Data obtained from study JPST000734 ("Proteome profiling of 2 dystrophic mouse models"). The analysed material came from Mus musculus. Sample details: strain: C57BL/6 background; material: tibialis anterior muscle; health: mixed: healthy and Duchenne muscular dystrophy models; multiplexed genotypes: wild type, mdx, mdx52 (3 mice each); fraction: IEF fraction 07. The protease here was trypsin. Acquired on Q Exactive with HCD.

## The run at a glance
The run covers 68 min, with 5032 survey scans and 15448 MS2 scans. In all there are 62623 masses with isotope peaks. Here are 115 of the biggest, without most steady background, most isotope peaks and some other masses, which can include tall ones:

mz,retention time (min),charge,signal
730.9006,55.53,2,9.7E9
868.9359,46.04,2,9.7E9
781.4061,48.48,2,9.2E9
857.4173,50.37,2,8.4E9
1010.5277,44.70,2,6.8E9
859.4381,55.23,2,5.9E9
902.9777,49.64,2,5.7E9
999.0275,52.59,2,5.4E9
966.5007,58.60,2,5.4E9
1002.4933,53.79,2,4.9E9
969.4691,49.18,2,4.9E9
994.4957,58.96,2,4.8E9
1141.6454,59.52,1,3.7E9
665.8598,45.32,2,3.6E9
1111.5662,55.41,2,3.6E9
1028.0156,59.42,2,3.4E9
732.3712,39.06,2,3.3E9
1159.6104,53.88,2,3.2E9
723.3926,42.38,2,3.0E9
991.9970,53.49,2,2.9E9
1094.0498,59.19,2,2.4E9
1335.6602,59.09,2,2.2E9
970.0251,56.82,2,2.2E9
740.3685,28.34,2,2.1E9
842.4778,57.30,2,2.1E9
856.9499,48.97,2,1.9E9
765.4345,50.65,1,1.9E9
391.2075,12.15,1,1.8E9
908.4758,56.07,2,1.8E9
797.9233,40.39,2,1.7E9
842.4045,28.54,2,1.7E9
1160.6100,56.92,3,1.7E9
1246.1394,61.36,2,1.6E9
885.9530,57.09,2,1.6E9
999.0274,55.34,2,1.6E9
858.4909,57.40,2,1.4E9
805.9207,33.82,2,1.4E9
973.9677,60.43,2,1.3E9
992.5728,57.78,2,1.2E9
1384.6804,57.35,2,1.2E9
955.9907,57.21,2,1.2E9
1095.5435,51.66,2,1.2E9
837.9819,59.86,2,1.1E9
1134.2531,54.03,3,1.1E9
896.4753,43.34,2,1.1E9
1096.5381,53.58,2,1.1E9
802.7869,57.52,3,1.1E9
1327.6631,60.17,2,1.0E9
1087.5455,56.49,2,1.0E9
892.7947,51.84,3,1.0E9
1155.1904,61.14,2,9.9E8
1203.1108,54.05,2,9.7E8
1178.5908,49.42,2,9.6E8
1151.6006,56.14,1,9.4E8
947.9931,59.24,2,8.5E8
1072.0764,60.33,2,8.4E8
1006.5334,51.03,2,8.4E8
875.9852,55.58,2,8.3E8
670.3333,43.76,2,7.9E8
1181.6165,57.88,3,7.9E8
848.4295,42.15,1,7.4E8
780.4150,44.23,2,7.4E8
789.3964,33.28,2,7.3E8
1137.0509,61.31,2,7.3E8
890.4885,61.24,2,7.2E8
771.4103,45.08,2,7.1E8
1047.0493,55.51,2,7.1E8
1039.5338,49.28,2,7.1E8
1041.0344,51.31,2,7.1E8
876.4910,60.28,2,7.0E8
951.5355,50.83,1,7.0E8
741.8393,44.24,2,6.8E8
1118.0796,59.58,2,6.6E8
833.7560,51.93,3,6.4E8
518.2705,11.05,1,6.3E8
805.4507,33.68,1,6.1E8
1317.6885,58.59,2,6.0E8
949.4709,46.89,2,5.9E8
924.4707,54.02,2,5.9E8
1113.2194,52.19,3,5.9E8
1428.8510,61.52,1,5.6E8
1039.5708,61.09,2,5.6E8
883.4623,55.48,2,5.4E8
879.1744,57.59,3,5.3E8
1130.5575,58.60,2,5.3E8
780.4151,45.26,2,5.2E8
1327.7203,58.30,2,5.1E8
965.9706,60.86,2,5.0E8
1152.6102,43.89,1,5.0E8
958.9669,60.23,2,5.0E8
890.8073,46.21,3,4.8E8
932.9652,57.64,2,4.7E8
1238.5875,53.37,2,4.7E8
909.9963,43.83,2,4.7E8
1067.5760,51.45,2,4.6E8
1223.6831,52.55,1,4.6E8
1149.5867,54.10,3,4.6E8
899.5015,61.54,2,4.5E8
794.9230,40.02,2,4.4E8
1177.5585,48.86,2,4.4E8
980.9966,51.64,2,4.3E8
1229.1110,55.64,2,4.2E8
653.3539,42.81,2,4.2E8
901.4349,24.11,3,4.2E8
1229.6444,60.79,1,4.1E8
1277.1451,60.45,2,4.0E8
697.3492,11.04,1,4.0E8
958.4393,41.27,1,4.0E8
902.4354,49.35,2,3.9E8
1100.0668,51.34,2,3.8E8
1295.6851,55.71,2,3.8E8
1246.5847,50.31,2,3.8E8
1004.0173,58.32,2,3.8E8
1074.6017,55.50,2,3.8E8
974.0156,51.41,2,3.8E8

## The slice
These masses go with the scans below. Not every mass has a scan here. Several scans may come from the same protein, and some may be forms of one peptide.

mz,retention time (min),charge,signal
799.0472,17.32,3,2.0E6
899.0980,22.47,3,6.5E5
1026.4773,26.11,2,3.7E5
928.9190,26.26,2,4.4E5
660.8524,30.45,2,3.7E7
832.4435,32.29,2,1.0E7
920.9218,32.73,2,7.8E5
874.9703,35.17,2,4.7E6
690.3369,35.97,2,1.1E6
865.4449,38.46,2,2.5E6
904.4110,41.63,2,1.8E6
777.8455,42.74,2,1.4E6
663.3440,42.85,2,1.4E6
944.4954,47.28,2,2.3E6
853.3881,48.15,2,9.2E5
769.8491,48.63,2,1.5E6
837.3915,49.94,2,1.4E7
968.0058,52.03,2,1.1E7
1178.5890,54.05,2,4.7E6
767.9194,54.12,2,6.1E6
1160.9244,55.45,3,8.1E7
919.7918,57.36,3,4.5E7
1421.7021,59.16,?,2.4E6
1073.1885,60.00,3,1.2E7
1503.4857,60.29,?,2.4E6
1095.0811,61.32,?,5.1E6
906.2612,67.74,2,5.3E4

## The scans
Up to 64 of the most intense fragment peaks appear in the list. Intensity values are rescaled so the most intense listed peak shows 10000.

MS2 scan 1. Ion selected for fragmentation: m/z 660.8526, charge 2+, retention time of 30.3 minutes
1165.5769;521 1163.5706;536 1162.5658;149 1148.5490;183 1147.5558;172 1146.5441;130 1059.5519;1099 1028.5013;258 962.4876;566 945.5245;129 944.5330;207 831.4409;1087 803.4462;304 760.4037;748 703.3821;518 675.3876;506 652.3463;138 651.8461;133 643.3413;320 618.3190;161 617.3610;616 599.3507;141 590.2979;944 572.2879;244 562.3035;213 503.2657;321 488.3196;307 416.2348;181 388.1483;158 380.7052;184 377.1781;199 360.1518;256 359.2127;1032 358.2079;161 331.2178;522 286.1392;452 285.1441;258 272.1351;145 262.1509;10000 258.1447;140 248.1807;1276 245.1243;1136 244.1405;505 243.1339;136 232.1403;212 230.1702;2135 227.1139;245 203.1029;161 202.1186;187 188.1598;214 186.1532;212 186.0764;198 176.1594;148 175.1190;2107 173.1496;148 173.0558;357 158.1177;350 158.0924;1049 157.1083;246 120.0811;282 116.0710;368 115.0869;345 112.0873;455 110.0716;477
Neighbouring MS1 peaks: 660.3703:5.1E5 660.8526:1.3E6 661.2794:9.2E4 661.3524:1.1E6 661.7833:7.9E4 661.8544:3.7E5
Putative IDs:
- [+229.1629]-EGSSIGAIDSR - 0.99
Source protein: Citrate synthase, mitochondrial (Cs, Q9CZU6)
Interpreted peaks:
175.1190,y1+
262.1509,y2+
377.1781,y3+
618.3190,y6+
962.4876,y10+
359.2127,b1+
416.2348,b2+
503.2657,b3+
590.2979,b4+
703.3821,b5+
760.4037,b6+
831.4409,b7+
944.5330,b8+
1059.5519,b9+
157.1083,y1-H2O+
158.0924,y1-NH3+
244.1405,y2-H2O+
245.1243,y2-NH3+
360.1518,y3-NH3+
572.2879,b4-H2O+
331.2178,a1+
562.3035,a4+
675.3876,a5+
803.4462,a7+
651.8461,precursor-H2O++
258.1447,internal SIG
112.0873,immonium R-NH3
230.1702,cleaved tag
652.3463,precursor-H2O++ M+1

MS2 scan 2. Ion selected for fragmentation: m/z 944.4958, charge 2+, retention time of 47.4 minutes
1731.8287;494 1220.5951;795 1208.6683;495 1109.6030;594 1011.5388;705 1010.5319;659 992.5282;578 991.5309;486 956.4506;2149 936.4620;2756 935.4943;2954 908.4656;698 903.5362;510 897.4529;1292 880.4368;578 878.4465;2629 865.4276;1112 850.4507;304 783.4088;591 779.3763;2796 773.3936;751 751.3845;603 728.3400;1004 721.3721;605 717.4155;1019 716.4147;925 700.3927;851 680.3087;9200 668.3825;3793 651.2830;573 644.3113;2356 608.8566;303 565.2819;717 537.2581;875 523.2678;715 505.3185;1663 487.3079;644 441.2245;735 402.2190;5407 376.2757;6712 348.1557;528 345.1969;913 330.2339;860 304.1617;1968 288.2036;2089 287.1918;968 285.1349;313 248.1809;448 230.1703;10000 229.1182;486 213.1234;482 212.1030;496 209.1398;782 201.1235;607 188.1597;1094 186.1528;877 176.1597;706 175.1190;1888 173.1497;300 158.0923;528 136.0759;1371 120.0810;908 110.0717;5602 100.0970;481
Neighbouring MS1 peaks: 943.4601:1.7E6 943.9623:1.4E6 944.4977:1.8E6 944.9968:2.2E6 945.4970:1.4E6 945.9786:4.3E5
Putative IDs:
- [+229.1629]-GDYDVVINDYEK[+229.1629] - 0.99
Source protein: Exocyst complex component 2 (Exoc2, Q9D4H1)
Interpreted peaks:
376.2757,y1+
505.3185,y2+
668.3825,y3+
783.4088,y4+
897.4529,y5+
1010.5319,y6+
1109.6030,y7+
1208.6683,y8+
287.1918,b1+
402.2190,b2+
565.2819,b3+
680.3087,b4+
779.3763,b5+
878.4465,b6+
991.5309,b7+
1220.5951,b9+
487.3079,y2-H2O+
992.5282,y6-H2O+
751.3845,a5+
850.4507,a6+
935.4943,precursor-H2O++
136.0759,immonium Y
230.1703,cleaved tag
1011.5388,y6+ M+1

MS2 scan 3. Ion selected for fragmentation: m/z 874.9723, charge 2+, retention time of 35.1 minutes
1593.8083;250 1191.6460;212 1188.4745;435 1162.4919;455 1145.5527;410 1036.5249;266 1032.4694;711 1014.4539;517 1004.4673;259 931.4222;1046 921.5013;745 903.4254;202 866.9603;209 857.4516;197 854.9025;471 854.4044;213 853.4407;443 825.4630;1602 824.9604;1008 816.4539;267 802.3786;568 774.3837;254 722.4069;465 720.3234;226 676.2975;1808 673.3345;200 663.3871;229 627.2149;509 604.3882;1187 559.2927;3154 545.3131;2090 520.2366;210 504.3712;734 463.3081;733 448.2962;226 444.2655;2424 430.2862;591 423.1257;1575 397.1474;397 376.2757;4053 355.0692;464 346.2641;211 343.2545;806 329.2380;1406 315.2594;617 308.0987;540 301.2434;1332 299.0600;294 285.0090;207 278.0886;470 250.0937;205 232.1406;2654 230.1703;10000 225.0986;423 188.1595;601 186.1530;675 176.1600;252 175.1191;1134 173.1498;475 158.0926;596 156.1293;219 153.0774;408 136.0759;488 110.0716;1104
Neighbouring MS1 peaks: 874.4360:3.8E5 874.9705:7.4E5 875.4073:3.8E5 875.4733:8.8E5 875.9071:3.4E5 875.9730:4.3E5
Putative IDs:
- [+229.1629]-VDDNEETIK[+100.0160]K[+229.1629] - 0.90
Source protein: Adenylate kinase isoenzyme 1 (Ak1, Q9R0Y5)
Interpreted peaks:
376.2757,y1+
604.3882,y2+
329.2380,b1+
444.2655,b2+
559.2927,b3+
673.3345,b4+
802.3786,b5+
931.4222,b6+
1032.4694,b7+
1145.5527,b8+
1014.4539,b7-H2O+
301.2434,a1+
774.3837,a5+
903.4254,a6+
1004.4673,a7+
230.1703,cleaved tag

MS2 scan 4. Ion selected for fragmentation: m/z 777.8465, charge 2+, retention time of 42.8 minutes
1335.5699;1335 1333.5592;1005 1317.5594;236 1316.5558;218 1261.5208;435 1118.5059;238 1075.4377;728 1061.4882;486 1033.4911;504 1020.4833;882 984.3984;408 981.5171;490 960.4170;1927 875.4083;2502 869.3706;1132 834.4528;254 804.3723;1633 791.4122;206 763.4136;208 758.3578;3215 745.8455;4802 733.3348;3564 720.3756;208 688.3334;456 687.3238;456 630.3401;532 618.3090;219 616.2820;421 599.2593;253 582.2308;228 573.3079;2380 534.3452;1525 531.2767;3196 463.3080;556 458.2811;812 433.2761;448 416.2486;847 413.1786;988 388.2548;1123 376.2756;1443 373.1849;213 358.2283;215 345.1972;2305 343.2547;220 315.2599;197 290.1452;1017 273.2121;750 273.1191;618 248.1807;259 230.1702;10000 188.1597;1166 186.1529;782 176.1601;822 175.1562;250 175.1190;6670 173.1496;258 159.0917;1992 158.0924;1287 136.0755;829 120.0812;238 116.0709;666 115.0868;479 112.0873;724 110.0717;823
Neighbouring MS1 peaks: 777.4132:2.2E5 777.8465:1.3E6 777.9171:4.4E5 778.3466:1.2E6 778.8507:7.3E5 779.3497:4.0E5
Putative IDs:
- [+229.1629]-WDSDAAWGM[+15.9949]DR - 0.99
Source protein: ADP-ribosylation factor GTPase-activating protein 2 (Arfgap2, Q99K28)
Interpreted peaks:
175.1190,y1+
290.1452,y2+
416.2486,b1+
531.2767,b2+
618.3090,b3+
733.3348,b4+
804.3723,b5+
875.4083,b6+
1061.4882,b7+
1118.5059,b8+
158.0924,y1-NH3+
273.1191,y2-NH3+
373.1849,y3-CH4SO+
616.2820,y5-CH4SO+
687.3238,y6-CH4SO+
758.3578,y7-CH4SO+
960.4170,y9-CH4SO+
1075.4377,y10-CH4SO+
388.2548,a1+
1033.4911,a7+
745.8455,precursor-CH4SO++
112.0873,immonium R-NH3
159.0917,immonium W
230.1702,cleaved tag

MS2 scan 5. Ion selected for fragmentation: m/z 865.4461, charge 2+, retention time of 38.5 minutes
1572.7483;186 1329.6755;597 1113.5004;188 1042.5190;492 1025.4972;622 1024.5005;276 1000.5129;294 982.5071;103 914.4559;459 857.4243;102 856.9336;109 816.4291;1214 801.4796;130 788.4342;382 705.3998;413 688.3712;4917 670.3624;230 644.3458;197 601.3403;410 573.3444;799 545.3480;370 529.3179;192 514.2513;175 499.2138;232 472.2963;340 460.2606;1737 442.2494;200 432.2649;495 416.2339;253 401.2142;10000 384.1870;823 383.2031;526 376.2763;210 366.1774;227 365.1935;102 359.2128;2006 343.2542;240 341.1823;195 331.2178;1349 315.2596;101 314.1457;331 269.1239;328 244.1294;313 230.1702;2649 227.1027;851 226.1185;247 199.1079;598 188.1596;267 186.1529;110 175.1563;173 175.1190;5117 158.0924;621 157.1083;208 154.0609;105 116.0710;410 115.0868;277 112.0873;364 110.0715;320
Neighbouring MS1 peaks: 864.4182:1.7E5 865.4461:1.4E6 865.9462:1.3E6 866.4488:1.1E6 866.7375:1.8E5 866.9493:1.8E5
Putative IDs:
- [+229.1629]-ETLDQPSLTDPER - 0.99
Source protein: Transmembrane protein 143 (Tmem143, Q8VD26)
Interpreted peaks:
175.1190,y1+
401.2142,y3+
914.4559,y8+
1042.5190,y9+
359.2128,b1+
460.2606,b2+
573.3444,b3+
688.3712,b4+
816.4291,b5+
1000.5129,b7+
1329.6755,b10+
157.1083,y1-H2O+
158.0924,y1-NH3+
383.2031,y3-H2O+
384.1870,y3-NH3+
499.2138,y4-NH3+
1024.5005,y9-H2O+
1025.4972,y9-NH3+
442.2494,b2-H2O+
670.3624,b4-H2O+
982.5071,b7-H2O+
331.2178,a1+
432.2649,a2+
545.3480,a3+
788.4342,a5+
856.9336,precursor-NH3++
199.1079,internal PE-CO
226.1185,internal QP
227.1027,internal PE
514.2513,internal PSLTD
112.0873,immonium R-NH3
230.1702,cleaved tag

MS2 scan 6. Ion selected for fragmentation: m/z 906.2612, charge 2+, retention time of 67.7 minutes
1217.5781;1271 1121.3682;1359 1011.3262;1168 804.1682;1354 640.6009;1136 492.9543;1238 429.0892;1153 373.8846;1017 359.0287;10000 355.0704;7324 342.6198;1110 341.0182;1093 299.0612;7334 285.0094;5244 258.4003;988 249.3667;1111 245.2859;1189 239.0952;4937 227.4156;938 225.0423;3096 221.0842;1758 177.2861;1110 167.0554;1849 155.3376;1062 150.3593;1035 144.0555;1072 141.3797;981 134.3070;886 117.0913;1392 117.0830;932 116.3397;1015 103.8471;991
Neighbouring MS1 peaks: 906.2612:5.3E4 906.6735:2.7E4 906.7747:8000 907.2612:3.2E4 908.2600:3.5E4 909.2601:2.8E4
Putative IDs: unidentified

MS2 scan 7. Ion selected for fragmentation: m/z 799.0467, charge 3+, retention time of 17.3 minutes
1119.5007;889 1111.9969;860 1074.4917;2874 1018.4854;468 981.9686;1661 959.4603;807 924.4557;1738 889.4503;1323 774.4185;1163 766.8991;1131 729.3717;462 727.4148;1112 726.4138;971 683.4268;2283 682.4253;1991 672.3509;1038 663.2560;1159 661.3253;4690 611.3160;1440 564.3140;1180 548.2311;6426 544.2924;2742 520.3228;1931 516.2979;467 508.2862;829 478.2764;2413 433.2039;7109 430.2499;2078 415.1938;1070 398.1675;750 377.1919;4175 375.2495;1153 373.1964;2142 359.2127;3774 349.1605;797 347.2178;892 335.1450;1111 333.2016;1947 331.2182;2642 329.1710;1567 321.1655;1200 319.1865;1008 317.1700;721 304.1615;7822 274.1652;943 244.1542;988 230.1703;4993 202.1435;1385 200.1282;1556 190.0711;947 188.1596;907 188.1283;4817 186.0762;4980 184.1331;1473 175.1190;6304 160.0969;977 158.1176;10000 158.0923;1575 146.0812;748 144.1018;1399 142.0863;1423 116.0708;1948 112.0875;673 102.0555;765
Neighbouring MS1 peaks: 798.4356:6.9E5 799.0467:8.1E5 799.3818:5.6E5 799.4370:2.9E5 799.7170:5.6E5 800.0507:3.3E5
Putative IDs:
- [+229.1629]-EANQGTEDTK[+229.1629]AEDDEER - 0.99
Source protein: Kelch-like protein 40 (Klhl40, Q9D783)
Interpreted peaks:
175.1190,y1+
304.1615,y2+
433.2039,y3+
548.2311,y4+
663.2560,y5+
661.3253,y9++
359.2127,b1+
430.2499,b2+
544.2924,b3+
672.3509,b4+
729.3717,b5+
959.4603,b7+
1074.4917,b8+
766.8991,b10++
924.4557,b13++
981.9686,b14++
158.0923,y1-NH3+
415.1938,y3-H2O+
331.2182,a1+
516.2979,a3+
102.0555,immonium E
112.0875,immonium R-NH3
230.1703,cleaved tag

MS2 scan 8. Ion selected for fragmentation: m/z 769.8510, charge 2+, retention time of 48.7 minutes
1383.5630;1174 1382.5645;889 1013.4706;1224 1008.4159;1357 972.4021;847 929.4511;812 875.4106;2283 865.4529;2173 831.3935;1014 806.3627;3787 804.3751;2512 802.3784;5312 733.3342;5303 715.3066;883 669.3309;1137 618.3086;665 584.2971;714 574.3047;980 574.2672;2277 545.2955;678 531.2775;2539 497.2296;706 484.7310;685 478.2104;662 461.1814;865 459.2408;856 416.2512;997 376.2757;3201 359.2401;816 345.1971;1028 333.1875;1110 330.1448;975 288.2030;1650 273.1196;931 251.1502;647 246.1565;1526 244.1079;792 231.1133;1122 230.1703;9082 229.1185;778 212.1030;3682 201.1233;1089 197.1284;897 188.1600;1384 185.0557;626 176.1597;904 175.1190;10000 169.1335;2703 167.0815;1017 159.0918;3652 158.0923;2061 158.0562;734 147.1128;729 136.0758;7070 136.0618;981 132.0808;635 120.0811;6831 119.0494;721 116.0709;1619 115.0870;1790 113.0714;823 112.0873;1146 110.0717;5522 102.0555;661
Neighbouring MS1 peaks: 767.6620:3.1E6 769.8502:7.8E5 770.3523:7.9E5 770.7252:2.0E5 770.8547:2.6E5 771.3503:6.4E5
Relative to scan 4, this peptide measures about 15.99 Da lighter. The peaks in common include scan 4's b1+, b2+, b3+, b4+, b5+, b6+ and y1+.
Putative IDs:
- [+229.1629]-WDSDAAWGMDR - 0.99
Source protein: ADP-ribosylation factor GTPase-activating protein 2 (Arfgap2, Q99K28)
Interpreted peaks:
175.1190,y1+
478.2104,y4+
806.3627,y7+
1008.4159,y9+
416.2512,b1+
531.2775,b2+
618.3086,b3+
733.3342,b4+
804.3751,b5+
875.4106,b6+
158.0923,y1-NH3+
273.1196,y2-NH3+
461.1814,y4-NH3+
112.0873,immonium R-NH3
159.0918,immonium W
230.1703,cleaved tag

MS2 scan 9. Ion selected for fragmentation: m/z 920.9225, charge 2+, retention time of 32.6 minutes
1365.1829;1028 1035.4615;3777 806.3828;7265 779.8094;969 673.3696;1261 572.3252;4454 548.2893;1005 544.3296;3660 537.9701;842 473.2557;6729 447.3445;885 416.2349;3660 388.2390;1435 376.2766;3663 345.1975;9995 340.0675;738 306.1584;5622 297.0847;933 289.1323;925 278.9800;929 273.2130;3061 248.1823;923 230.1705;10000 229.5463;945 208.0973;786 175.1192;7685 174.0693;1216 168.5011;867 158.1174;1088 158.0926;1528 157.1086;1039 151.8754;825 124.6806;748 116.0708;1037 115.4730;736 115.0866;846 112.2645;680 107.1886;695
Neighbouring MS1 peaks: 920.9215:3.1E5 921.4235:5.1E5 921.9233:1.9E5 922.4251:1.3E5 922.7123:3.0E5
Putative IDs:
- [+229.1629]-DAGVTC[+57.0215]SDGSNLEMR - 0.99
Source protein: Scavenger receptor cysteine-rich type 1 protein M130 (Cd163, Q2VLH6)
Interpreted peaks:
175.1192,y1+
306.1584,y2+
548.2893,y4+
806.3828,y7+
345.1975,b1+
416.2349,b2+
473.2557,b3+
572.3252,b4+
673.3696,b5+
1035.4615,b8+
157.1086,y1-H2O+
158.0926,y1-NH3+
289.1323,y2-NH3+
388.2390,a2+
544.3296,a4+
230.1705,cleaved tag

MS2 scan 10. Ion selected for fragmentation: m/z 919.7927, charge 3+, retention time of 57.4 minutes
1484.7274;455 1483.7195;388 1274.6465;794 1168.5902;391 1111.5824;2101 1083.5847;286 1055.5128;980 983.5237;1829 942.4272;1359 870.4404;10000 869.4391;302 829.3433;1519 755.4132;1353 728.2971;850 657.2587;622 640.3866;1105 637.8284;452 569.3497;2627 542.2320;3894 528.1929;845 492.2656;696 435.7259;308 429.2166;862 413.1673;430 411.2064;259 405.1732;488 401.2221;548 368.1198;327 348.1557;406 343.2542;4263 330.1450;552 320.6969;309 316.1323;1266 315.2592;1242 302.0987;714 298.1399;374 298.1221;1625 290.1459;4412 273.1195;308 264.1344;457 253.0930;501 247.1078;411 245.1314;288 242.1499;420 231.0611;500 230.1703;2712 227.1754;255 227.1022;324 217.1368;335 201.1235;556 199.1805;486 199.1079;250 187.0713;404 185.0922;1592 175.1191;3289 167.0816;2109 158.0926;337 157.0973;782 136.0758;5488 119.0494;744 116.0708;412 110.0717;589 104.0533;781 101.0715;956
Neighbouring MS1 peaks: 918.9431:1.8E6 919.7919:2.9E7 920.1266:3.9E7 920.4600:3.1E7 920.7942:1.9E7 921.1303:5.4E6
Putative IDs:
- [+229.1629]-LPEADDIQYPSMLLLTADHDDR - 0.99
Source protein: Prolyl endopeptidase (Prep, Q9QUR6)
Interpreted peaks:
175.1191,y1+
290.1459,y2+
405.1732,y3+
542.2320,y4+
657.2587,y5+
728.2971,y6+
829.3433,y7+
942.4272,y8+
1055.5128,y9+
1168.5902,y10+
1483.7195,y13+
343.2542,b1+
569.3497,b3+
640.3866,b4+
755.4132,b5+
870.4404,b6+
983.5237,b7+
1111.5824,b8+
1274.6465,b9+
158.0926,y1-NH3+
273.1195,y2-NH3+
315.2592,a1+
1083.5847,a8+
157.0973,internal PS-CO
167.0816,internal PS-H2O
185.0922,internal PS
187.0713,internal AD
199.1079,internal PE-CO
199.1805,internal LL-CO
217.1368,internal ML-CO
227.1022,internal PE
227.1754,internal LL
231.0611,internal DD
242.1499,internal IQ
245.1314,internal ML
253.0930,internal DH
298.1221,internal PSM-H2O
298.1399,internal PEA
302.0987,internal ADD
316.1323,internal PSM
330.1450,internal YPS-H2O
348.1557,internal YPS
368.1198,internal DHD
413.1673,internal PEAD
429.2166,internal PSML
528.1929,internal PEADD
101.0715,immonium Q
104.0533,immonium M
110.0717,immonium H
136.0758,immonium Y
230.1703,cleaved tag
1484.7274,y13+ M+1

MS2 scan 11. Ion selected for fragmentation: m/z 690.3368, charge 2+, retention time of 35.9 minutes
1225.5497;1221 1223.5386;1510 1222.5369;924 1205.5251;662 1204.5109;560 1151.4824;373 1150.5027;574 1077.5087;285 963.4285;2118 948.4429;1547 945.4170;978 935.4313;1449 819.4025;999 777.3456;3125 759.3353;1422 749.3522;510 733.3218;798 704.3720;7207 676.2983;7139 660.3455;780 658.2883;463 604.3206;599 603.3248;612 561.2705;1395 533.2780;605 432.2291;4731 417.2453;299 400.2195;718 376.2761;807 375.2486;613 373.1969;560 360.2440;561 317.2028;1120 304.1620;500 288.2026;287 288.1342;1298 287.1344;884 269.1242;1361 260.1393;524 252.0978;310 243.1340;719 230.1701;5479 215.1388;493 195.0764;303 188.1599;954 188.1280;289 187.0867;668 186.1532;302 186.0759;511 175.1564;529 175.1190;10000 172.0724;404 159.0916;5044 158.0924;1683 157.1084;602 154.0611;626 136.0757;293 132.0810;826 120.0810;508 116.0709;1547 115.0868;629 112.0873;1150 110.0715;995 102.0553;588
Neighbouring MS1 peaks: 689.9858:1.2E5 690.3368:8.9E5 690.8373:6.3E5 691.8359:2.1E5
Putative IDs:
- [+229.1629]-SDEDTWIER - 0.99
Source protein: Neurobeachin like 1 (Nbeal1, E9PYP2)
Interpreted peaks:
175.1190,y1+
304.1620,y2+
417.2453,y3+
603.3248,y4+
704.3720,y5+
819.4025,y6+
948.4429,y7+
317.2028,b1+
432.2291,b2+
561.2705,b3+
676.2983,b4+
777.3456,b5+
963.4285,b6+
157.1084,y1-H2O+
158.0924,y1-NH3+
287.1344,y2-NH3+
400.2195,y3-NH3+
658.2883,b4-H2O+
759.3353,b5-H2O+
945.4170,b6-H2O+
533.2780,a3+
749.3522,a5+
935.4313,a6+
215.1388,internal IE-CO
243.1340,internal IE
260.1393,internal TW-CO
288.1342,internal TW
102.0553,immonium E
112.0873,immonium R-NH3
159.0916,immonium W
230.1701,cleaved tag

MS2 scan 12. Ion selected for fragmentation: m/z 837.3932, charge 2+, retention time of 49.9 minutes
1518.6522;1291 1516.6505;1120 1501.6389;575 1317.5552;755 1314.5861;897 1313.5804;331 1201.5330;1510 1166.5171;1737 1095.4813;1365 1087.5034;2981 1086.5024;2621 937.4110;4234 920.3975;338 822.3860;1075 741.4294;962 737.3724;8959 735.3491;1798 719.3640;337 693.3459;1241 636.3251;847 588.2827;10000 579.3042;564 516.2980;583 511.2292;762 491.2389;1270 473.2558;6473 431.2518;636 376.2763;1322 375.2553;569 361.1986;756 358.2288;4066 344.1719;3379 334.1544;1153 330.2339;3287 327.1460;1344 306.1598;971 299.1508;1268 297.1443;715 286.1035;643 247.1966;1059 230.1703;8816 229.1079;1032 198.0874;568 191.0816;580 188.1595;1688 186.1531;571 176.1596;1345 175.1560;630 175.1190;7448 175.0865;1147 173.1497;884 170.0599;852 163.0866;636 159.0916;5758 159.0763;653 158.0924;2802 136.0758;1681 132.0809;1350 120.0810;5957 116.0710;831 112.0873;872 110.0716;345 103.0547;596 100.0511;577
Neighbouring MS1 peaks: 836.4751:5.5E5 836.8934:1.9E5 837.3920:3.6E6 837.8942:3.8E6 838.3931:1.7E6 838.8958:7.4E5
Putative IDs:
- [+229.1629]-QDDFSDTGAFWR - 0.99
Source protein: Angiotensin-converting enzyme (Ace, P09470)
Interpreted peaks:
175.1190,y1+
361.1986,y2+
579.3042,y4+
636.3251,y5+
737.3724,y6+
1086.5024,y9+
1201.5330,y10+
358.2288,b1+
473.2558,b2+
588.2827,b3+
735.3491,b4+
822.3860,b5+
937.4110,b6+
1095.4813,b8+
1166.5171,b9+
1313.5804,b10+
158.0924,y1-NH3+
344.1719,y2-NH3+
491.2389,y3-NH3+
719.3640,y6-H2O+
330.2339,a1+
159.0763,internal TG
306.1598,internal FW-CO
334.1544,internal FW
112.0873,immonium R-NH3
120.0810,immonium F
159.0916,immonium W
230.1703,cleaved tag
1087.5034,y9+ M+1

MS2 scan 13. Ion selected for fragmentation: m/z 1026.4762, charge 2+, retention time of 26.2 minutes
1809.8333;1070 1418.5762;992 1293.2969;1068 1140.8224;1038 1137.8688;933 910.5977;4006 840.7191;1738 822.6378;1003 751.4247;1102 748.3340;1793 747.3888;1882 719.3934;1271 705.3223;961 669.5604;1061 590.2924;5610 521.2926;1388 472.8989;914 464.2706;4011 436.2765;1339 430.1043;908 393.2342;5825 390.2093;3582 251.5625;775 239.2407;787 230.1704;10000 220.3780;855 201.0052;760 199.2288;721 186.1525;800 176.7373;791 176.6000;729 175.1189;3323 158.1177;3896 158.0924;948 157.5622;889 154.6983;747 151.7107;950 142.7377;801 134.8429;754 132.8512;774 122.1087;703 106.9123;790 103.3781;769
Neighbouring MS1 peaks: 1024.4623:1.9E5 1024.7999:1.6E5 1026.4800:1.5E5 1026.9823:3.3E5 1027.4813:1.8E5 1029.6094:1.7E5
Putative IDs:
- [+229.1629]-YAGPEAAGQGDTDAEAGSR - 0.90
Source protein: ATP-dependent RNA helicase DDX51 (Ddx51, Q6P9R1)
Interpreted peaks:
175.1189,y1+
390.2093,y4+
590.2924,y6+
705.3223,y7+
393.2342,b1+
464.2706,b2+
521.2926,b3+
747.3888,b5+
158.0924,y1-NH3+
436.2765,a2+
719.3934,a5+
230.1704,cleaved tag

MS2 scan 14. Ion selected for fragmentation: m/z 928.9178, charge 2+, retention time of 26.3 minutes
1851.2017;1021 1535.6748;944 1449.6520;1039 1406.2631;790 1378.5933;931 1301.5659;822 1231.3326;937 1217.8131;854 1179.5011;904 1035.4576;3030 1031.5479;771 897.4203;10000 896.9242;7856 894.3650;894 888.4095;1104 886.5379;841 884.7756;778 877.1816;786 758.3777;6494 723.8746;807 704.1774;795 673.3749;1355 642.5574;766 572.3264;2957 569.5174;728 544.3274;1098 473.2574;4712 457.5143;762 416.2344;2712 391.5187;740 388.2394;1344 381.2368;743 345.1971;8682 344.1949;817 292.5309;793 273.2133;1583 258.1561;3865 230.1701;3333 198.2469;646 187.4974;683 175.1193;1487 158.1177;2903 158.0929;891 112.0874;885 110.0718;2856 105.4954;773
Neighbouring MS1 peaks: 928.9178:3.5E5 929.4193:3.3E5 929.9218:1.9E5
Compared with scan 9, this peptide measures about 15.99 Da heavier. Recurring here: scan 9's b1+, b2+, b3+, b4+, b5+, b8+ and y1+.
Putative IDs:
- [+229.1629]-DAGVTC[+57.0215]SDGSNLEM[+15.9949]R - 0.99
Source protein: Scavenger receptor cysteine-rich type 1 protein M130 (Cd163, Q2VLH6)
Interpreted peaks:
175.1193,y1+
345.1971,b1+
416.2344,b2+
473.2574,b3+
572.3264,b4+
673.3749,b5+
1035.4576,b8+
1179.5011,b10+
1535.6748,b13+
158.0929,y1-NH3+
258.1561,y2-CH4SO+
758.3777,y7-CH4SO+
388.2394,a2+
544.3274,a4+
896.9242,precursor-CH4SO++
112.0874,immonium R-NH3
230.1701,cleaved tag
897.4203,precursor-CH4SO++ M+1

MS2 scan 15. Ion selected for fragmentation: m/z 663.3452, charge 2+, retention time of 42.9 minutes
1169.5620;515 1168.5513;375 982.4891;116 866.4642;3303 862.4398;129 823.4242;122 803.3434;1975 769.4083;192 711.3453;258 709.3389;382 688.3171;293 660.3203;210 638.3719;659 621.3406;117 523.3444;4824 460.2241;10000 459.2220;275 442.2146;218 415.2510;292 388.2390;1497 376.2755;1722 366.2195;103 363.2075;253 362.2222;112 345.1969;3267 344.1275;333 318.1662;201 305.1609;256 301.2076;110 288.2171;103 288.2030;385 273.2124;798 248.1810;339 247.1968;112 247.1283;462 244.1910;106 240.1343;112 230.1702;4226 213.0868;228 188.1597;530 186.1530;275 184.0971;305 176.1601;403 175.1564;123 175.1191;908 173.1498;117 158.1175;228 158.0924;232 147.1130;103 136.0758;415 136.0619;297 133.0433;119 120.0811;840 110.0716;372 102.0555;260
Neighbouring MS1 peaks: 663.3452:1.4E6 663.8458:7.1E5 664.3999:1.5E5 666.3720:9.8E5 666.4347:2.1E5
Putative IDs:
- [+229.1629]-DDPMDFK[+229.1629] - 0.99
Source protein: Collagen alpha-1(III) chain (Col3a1, P08121)
Interpreted peaks:
376.2755,y1+
523.3444,y2+
638.3719,y3+
769.4083,y4+
866.4642,y5+
345.1969,b1+
460.2241,b2+
688.3171,b4+
803.3434,b5+
621.3406,y3-NH3+
442.2146,b2-H2O+
660.3203,a4+
213.0868,internal DP
344.1275,internal DPM
120.0811,immonium F
230.1702,cleaved tag

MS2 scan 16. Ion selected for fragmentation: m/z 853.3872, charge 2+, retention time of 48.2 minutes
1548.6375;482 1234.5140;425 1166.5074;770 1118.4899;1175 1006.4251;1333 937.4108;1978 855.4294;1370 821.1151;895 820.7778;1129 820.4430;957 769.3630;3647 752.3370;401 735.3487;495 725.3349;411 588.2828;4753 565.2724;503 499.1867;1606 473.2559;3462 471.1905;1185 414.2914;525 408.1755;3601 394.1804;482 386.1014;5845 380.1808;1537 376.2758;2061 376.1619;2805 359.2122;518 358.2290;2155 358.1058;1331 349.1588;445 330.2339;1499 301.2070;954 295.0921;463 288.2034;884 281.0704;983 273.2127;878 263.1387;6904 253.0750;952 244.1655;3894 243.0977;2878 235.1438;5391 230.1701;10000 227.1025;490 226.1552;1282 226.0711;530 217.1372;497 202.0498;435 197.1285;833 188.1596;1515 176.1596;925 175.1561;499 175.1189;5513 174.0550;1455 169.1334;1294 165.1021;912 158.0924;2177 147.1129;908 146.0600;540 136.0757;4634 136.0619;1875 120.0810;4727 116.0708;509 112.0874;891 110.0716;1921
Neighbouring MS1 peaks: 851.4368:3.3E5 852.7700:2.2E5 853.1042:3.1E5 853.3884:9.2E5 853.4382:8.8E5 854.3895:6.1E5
Against scan 12, this peptide measures about 31.99 Da heavier. Shared peaks include scan 12's b1+, b2+, b3+, b4+, b6+, b9+ and y1+. Shifted by that mass: that scan's y6+ to 769.3630, y9+ to 1118.4899.
Putative IDs:
- [+229.1629]-QDDFSDTGAFW[+31.9898]R - 0.90
Source protein: Angiotensin-converting enzyme (Ace, P09470)
Interpreted peaks:
175.1189,y1+
769.3630,y6+
1118.4899,y9+
358.2290,b1+
473.2559,b2+
588.2828,b3+
735.3487,b4+
937.4108,b6+
1166.5074,b9+
158.0924,y1-NH3+
376.1619,y2-NH3+
752.3370,y6-NH3+
330.2339,a1+
112.0874,immonium R-NH3
120.0810,immonium F
230.1701,cleaved tag

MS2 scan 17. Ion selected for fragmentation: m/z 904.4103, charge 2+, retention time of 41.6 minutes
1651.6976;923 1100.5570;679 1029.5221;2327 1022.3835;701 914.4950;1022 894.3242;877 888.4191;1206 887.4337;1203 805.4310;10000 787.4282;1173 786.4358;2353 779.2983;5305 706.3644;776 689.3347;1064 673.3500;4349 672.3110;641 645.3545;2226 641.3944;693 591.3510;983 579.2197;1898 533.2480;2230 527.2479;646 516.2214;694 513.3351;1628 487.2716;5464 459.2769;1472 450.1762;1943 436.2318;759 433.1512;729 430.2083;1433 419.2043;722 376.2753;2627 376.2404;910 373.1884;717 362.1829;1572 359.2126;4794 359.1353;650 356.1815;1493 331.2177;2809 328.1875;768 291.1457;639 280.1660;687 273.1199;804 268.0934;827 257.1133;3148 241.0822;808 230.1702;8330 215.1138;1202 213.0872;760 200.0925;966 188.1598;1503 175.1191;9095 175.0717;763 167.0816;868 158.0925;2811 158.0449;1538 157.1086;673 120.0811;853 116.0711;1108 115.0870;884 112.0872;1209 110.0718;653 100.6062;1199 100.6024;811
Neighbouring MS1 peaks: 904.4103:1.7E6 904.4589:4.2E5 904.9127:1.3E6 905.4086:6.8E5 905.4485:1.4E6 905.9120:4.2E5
Putative IDs:
- [+229.1629]-EQWIQDAEEC[+57.0215]DR - 0.99
Source protein: Pre-mRNA-processing factor 6 (Prpf6, Q91YR7)
Interpreted peaks:
175.1191,y1+
450.1762,y3+
579.2197,y4+
779.2983,y6+
894.3242,y7+
1022.3835,y8+
359.2126,b1+
487.2716,b2+
673.3500,b3+
786.4358,b4+
914.4950,b5+
1029.5221,b6+
1100.5570,b7+
157.1086,y1-H2O+
158.0925,y1-NH3+
273.1199,y2-NH3+
433.1512,y3-NH3+
331.2177,a1+
459.2769,a2+
645.3545,a3+
112.0872,immonium R-NH3
230.1702,cleaved tag

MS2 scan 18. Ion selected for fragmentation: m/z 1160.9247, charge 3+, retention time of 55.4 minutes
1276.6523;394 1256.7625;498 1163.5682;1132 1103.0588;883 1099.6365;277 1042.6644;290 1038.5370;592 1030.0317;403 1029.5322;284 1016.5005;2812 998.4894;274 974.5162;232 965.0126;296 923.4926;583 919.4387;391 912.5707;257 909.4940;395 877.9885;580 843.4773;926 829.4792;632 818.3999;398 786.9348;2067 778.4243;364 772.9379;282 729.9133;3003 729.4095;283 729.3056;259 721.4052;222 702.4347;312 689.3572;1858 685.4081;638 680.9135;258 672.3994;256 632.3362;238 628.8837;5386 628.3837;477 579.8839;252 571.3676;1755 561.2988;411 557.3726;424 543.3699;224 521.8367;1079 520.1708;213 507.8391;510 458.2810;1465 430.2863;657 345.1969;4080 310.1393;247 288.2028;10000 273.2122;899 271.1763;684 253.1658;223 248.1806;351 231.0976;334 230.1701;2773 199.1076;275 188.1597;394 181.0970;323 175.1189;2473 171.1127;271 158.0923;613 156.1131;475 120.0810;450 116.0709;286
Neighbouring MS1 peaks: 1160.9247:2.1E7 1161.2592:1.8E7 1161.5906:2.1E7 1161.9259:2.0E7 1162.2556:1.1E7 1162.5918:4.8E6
Putative IDs:
- [+229.1629]-DLLNK[+229.1629]VDSDNLC[+57.0215]TEEIFPTEGAGTDLR - 0.99
Source protein: NADH-ubiquinone oxidoreductase 75 kDa subunit, mitochondrial (Ndufs1, Q91VD9)
Interpreted peaks:
175.1189,y1+
288.2028,y2+
561.2988,y5+
632.3362,y6+
689.3572,y7+
818.3999,y8+
919.4387,y9+
1016.5005,y10+
1163.5682,y11+
1276.6523,y12+
345.1969,b1+
458.2810,b2+
571.3676,b3+
685.4081,b4+
1042.6644,b5+
521.8367,b5++
1256.7625,b7+
628.8837,b7++
672.3994,b8++
729.9133,b9++
786.9348,b10++
843.4773,b11++
923.4926,b12++
1038.5370,b14++
1103.0588,b15++
158.0923,y1-NH3+
271.1763,y2-NH3+
998.4894,y10-H2O+
721.4052,b9-NH3++
778.4243,b10-NH3++
965.0126,b13-H2O++
1029.5322,b14-H2O++
1030.0317,b14-NH3++
430.2863,a2+
543.3699,a3+
171.1127,internal PT-CO
181.0970,internal PT-H2O
199.1076,internal PT
231.0976,internal TE
520.1708,internal C[+57.0215]TEE
120.0810,immonium F
230.1701,cleaved tag

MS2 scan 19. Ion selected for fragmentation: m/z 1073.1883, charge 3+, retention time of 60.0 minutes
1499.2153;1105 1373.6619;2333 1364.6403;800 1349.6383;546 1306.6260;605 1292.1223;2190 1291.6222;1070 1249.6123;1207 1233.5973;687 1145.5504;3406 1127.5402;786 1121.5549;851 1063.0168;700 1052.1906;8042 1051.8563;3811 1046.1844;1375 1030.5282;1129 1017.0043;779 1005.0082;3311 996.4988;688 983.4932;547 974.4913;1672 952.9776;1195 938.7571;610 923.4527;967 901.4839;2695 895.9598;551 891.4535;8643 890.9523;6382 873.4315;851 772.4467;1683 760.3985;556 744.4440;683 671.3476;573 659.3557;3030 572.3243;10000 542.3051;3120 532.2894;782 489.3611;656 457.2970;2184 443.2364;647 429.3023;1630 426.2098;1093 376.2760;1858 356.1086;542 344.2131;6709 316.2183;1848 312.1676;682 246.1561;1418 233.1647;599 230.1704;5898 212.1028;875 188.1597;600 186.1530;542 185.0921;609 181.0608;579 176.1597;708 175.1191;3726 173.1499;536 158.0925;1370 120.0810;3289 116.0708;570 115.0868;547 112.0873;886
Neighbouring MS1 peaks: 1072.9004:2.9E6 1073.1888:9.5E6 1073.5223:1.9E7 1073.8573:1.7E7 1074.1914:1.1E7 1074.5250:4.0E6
Putative IDs:
- [+229.1629]-NLDSLEEDLDFLRDQFTTTEVNM[+15.9949]AR - 0.99
Source protein: Prefoldin subunit 3 (Vbp1, P61759)
Interpreted peaks:
175.1191,y1+
246.1561,y2+
344.2131,b1+
457.2970,b2+
572.3243,b3+
659.3557,b4+
772.4467,b5+
901.4839,b6+
1030.5282,b7+
1145.5504,b8+
1373.6619,b10+
952.9776,b14++
1017.0043,b15++
1306.6260,b20++
158.0925,y1-NH3+
443.2364,y4-CH4SO+
542.3051,y5-CH4SO+
671.3476,y6-CH4SO+
974.4913,y9-CH4SO+
1121.5549,y10-CH4SO+
1249.6123,y11-CH4SO+
1364.6403,y12-CH4SO+
1127.5402,b8-H2O+
1233.5973,b19-NH3++
316.2183,a1+
429.3023,a2+
744.4440,a5+
1051.8563,precursor-CH4SO+++
532.2894,internal DFLR
112.0873,immonium R-NH3
120.0810,immonium F
230.1704,cleaved tag
1052.1906,precursor-CH4SO+++ M+1

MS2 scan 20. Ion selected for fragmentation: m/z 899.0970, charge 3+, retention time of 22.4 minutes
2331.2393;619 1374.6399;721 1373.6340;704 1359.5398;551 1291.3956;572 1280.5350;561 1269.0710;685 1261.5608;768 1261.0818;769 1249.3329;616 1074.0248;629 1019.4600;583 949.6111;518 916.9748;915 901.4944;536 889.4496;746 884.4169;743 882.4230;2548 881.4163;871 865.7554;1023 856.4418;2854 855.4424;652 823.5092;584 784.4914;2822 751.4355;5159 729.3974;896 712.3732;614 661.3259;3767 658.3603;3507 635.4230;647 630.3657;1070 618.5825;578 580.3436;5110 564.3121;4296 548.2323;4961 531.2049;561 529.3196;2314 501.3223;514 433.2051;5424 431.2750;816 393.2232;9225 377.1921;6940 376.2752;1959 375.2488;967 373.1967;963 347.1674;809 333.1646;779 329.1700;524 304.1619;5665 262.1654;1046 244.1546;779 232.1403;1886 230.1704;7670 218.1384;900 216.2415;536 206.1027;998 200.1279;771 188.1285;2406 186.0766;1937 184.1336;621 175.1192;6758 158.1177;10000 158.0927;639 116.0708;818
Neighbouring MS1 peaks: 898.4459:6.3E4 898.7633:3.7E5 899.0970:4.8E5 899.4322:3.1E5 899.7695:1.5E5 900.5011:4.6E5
Putative IDs:
- [+229.1629]-AK[+100.0160]EANQGTEDTK[+229.1629]AEDDEER isolated at M+1 - 0.35
- none of these - 0.65
Source protein: Kelch-like protein 40 (Klhl40, Q9D783), if the peptide is right
Interpreted peaks:
175.1192,y1+
304.1619,y2+
433.2051,y3+
548.2323,y4+
661.3259,y9++
529.3196,b2+
658.3603,b3+
729.3974,b4+
1373.6340,b10+
1074.0248,b15++
158.0927,y1-NH3+
531.2049,y4-NH3+
712.3732,b4-NH3+
501.3223,a2+
630.3657,a3+
230.1704,cleaved tag
1374.6399,b10+ M+1

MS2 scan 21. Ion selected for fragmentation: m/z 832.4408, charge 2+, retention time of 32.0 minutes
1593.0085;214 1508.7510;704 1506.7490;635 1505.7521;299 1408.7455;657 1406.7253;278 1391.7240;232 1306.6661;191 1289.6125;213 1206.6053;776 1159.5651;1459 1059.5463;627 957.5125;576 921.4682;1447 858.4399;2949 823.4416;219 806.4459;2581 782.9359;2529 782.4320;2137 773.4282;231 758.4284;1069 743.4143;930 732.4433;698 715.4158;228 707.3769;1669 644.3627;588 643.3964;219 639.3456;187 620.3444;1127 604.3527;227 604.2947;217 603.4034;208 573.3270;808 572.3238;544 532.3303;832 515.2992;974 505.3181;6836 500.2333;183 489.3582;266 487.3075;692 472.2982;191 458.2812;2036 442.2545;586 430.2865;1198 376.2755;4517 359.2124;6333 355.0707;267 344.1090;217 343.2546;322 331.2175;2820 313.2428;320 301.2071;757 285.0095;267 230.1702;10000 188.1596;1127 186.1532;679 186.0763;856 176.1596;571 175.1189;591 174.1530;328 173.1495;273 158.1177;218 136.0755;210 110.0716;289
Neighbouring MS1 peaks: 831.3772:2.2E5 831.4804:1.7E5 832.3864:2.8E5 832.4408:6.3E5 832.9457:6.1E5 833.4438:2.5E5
Putative IDs:
- [+229.1629]-EVGK[+100.0160]DVSDEK[+229.1629] - 0.90
Source protein: Citrate synthase, mitochondrial (Cs, Q9CZU6)
Interpreted peaks:
376.2755,y1+
505.3181,y2+
620.3444,y3+
707.3769,y4+
806.4459,y5+
921.4682,y6+
1206.6053,y8+
359.2124,b1+
458.2812,b2+
515.2992,b3+
743.4143,b4+
858.4399,b5+
957.5125,b6+
1159.5651,b8+
331.2175,a1+
430.2865,a2+
487.3075,a3+
715.4158,a4+
823.4416,precursor-H2O++
500.2333,internal VGK[+100.0160]D
230.1702,cleaved tag

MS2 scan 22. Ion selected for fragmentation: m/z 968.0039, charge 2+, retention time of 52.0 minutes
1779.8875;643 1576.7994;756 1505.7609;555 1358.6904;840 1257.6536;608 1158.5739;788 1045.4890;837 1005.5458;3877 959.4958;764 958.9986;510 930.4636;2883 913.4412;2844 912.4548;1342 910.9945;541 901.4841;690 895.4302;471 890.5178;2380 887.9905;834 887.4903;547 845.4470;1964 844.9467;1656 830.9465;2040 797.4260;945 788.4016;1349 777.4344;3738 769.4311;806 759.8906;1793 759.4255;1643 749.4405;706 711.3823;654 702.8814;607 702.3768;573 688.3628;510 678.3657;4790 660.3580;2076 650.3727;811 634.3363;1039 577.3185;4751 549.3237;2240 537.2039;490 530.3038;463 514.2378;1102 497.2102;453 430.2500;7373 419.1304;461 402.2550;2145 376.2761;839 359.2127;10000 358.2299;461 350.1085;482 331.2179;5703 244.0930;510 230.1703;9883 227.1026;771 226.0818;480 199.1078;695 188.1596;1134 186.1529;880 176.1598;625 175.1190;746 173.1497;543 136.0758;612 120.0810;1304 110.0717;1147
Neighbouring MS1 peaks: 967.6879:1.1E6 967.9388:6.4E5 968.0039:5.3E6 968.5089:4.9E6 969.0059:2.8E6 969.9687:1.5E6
Putative IDs:
- [+229.1629]-EAFTVIDQNRDGIID - 0.99
Source protein: Myosin regulatory light chain 11 (Myl11, P97457)
Interpreted peaks:
688.3628,y6+
930.4636,y8+
1045.4890,y9+
1158.5739,y10+
1257.6536,y11+
1358.6904,y12+
1505.7609,y13+
1576.7994,y14+
359.2127,b1+
430.2500,b2+
577.3185,b3+
678.3657,b4+
777.4344,b5+
890.5178,b6+
1005.5458,b7+
702.3768,b10++
759.8906,b11++
788.4016,b12++
844.9467,b13++
901.4841,b14++
912.4548,y8-H2O+
913.4412,y8-NH3+
660.3580,b4-H2O+
759.4255,b5-H2O+
331.2179,a1+
402.2550,a2+
549.3237,a3+
650.3727,a4+
749.4405,a5+
958.9986,precursor-H2O++
959.4958,precursor-NH3++
244.0930,internal DQ
514.2378,internal DQNR
120.0810,immonium F
230.1703,cleaved tag
702.8814,b10++ M+1
845.4470,b13++ M+1

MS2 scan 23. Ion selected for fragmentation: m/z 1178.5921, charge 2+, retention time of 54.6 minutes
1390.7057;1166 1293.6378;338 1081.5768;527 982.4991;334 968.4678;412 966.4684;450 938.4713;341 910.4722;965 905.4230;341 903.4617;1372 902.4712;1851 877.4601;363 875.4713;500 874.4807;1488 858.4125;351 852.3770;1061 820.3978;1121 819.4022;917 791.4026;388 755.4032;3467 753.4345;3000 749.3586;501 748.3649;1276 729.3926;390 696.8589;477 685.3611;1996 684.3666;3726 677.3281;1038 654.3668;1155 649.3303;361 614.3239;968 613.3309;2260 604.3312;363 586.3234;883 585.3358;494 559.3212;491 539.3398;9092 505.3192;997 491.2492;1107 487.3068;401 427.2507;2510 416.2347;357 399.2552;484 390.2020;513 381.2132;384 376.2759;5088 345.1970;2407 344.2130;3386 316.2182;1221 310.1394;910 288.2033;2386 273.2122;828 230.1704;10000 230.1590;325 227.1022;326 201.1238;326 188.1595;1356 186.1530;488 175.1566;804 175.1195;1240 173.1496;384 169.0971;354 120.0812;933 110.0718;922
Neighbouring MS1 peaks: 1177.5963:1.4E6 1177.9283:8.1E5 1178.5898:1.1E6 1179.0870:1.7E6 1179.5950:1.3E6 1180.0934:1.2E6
Putative IDs:
- [+229.1629]-NM[+15.9949]WAAFPPDVGGN[+0.9840]VDYK[+229.1629] - 0.95
Source protein: Myosin regulatory light chain 11 (Myl11, P97457)
Interpreted peaks:
376.2759,y1+
539.3398,y2+
654.3668,y3+
753.4345,y4+
982.4991,y7+
1081.5768,y8+
1390.7057,y11+
344.2130,b1+
491.2492,b2+
677.3281,b3+
748.3649,b4+
819.4022,b5+
966.4684,b6+
427.2507,b2-CH4SO+
613.3309,b3-CH4SO+
684.3666,b4-CH4SO+
755.4032,b5-CH4SO+
902.4712,b6-CH4SO+
316.2182,a1+
649.3303,a3+
791.4026,a5+
938.4713,a6+
310.1394,internal PPD
120.0812,immonium F
230.1704,cleaved tag

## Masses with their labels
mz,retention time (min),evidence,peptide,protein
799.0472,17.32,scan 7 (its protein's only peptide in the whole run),[+229.1629]-EANQGTEDTK[+229.1629]AEDDEER,Klhl40 (rests on one peptide)
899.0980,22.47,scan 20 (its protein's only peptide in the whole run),[+229.1629]-AK[+100.0160]EANQGTEDTK[+229.1629]AEDDEER isolated at M+1 (only a guess),"Klhl40, if the peptide is right (rests on one peptide)"
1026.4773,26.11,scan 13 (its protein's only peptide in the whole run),[+229.1629]-YAGPEAAGQGDTDAEAGSR,Ddx51 (rests on one peptide)
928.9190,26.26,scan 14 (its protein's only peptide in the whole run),[+229.1629]-DAGVTC[+57.0215]SDGSNLEM[+15.9949]R,Cd163 (rests on one peptide)
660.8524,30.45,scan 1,[+229.1629]-EGSSIGAIDSR,Cs
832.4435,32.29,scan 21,[+229.1629]-EVGK[+100.0160]DVSDEK[+229.1629],Cs
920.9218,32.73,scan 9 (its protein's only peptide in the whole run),[+229.1629]-DAGVTC[+57.0215]SDGSNLEMR,Cd163 (rests on one peptide)
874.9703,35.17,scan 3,[+229.1629]-VDDNEETIK[+100.0160]K[+229.1629],Ak1
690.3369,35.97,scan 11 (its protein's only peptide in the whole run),[+229.1629]-SDEDTWIER,Nbeal1 (rests on one peptide)
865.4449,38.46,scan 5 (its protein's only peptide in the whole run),[+229.1629]-ETLDQPSLTDPER,Tmem143 (rests on one peptide)
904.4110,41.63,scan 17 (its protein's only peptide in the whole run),[+229.1629]-EQWIQDAEEC[+57.0215]DR,Prpf6 (rests on one peptide)
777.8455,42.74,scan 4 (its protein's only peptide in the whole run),[+229.1629]-WDSDAAWGM[+15.9949]DR,Arfgap2 (rests on one peptide)
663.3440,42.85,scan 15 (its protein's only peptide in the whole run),[+229.1629]-DDPMDFK[+229.1629],Col3a1 (rests on one peptide)
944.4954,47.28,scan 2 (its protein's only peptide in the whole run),[+229.1629]-GDYDVVINDYEK[+229.1629],Exoc2 (rests on one peptide)
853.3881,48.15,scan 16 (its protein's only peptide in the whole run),[+229.1629]-QDDFSDTGAFW[+31.9898]R,Ace (rests on one peptide)
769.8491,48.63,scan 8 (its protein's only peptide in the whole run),[+229.1629]-WDSDAAWGMDR,Arfgap2 (rests on one peptide)
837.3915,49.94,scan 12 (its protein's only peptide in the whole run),[+229.1629]-QDDFSDTGAFWR,Ace (rests on one peptide)
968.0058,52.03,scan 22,[+229.1629]-EAFTVIDQNRDGIID,Myl11
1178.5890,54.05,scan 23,[+229.1629]-NM[+15.9949]WAAFPPDVGGN[+0.9840]VDYK[+229.1629],Myl11
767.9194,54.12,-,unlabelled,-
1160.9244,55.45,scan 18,[+229.1629]-DLLNK[+229.1629]VDSDNLC[+57.0215]TEEIFPTEGAGTDLR,Ndufs1
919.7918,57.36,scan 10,[+229.1629]-LPEADDIQYPSMLLLTADHDDR,Prep
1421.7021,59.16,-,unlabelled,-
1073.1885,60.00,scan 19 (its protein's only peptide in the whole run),[+229.1629]-NLDSLEEDLDFLRDQFTTTEVNM[+15.9949]AR,Vbp1 (rests on one peptide)
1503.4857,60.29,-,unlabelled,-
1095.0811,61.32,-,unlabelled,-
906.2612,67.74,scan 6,unlabelled,-

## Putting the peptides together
- Scans 1 and 21: 2 peptides of Citrate synthase, mitochondrial (Cs, Q9CZU6). These scans cover residues 223-233 and 318-327 of its 464 residues.
- Scans 22 and 23: 2 peptides of Myosin regulatory light chain 11 (Myl11, P97457). These scans cover residues 32-46 and 138-154 of its 169 residues.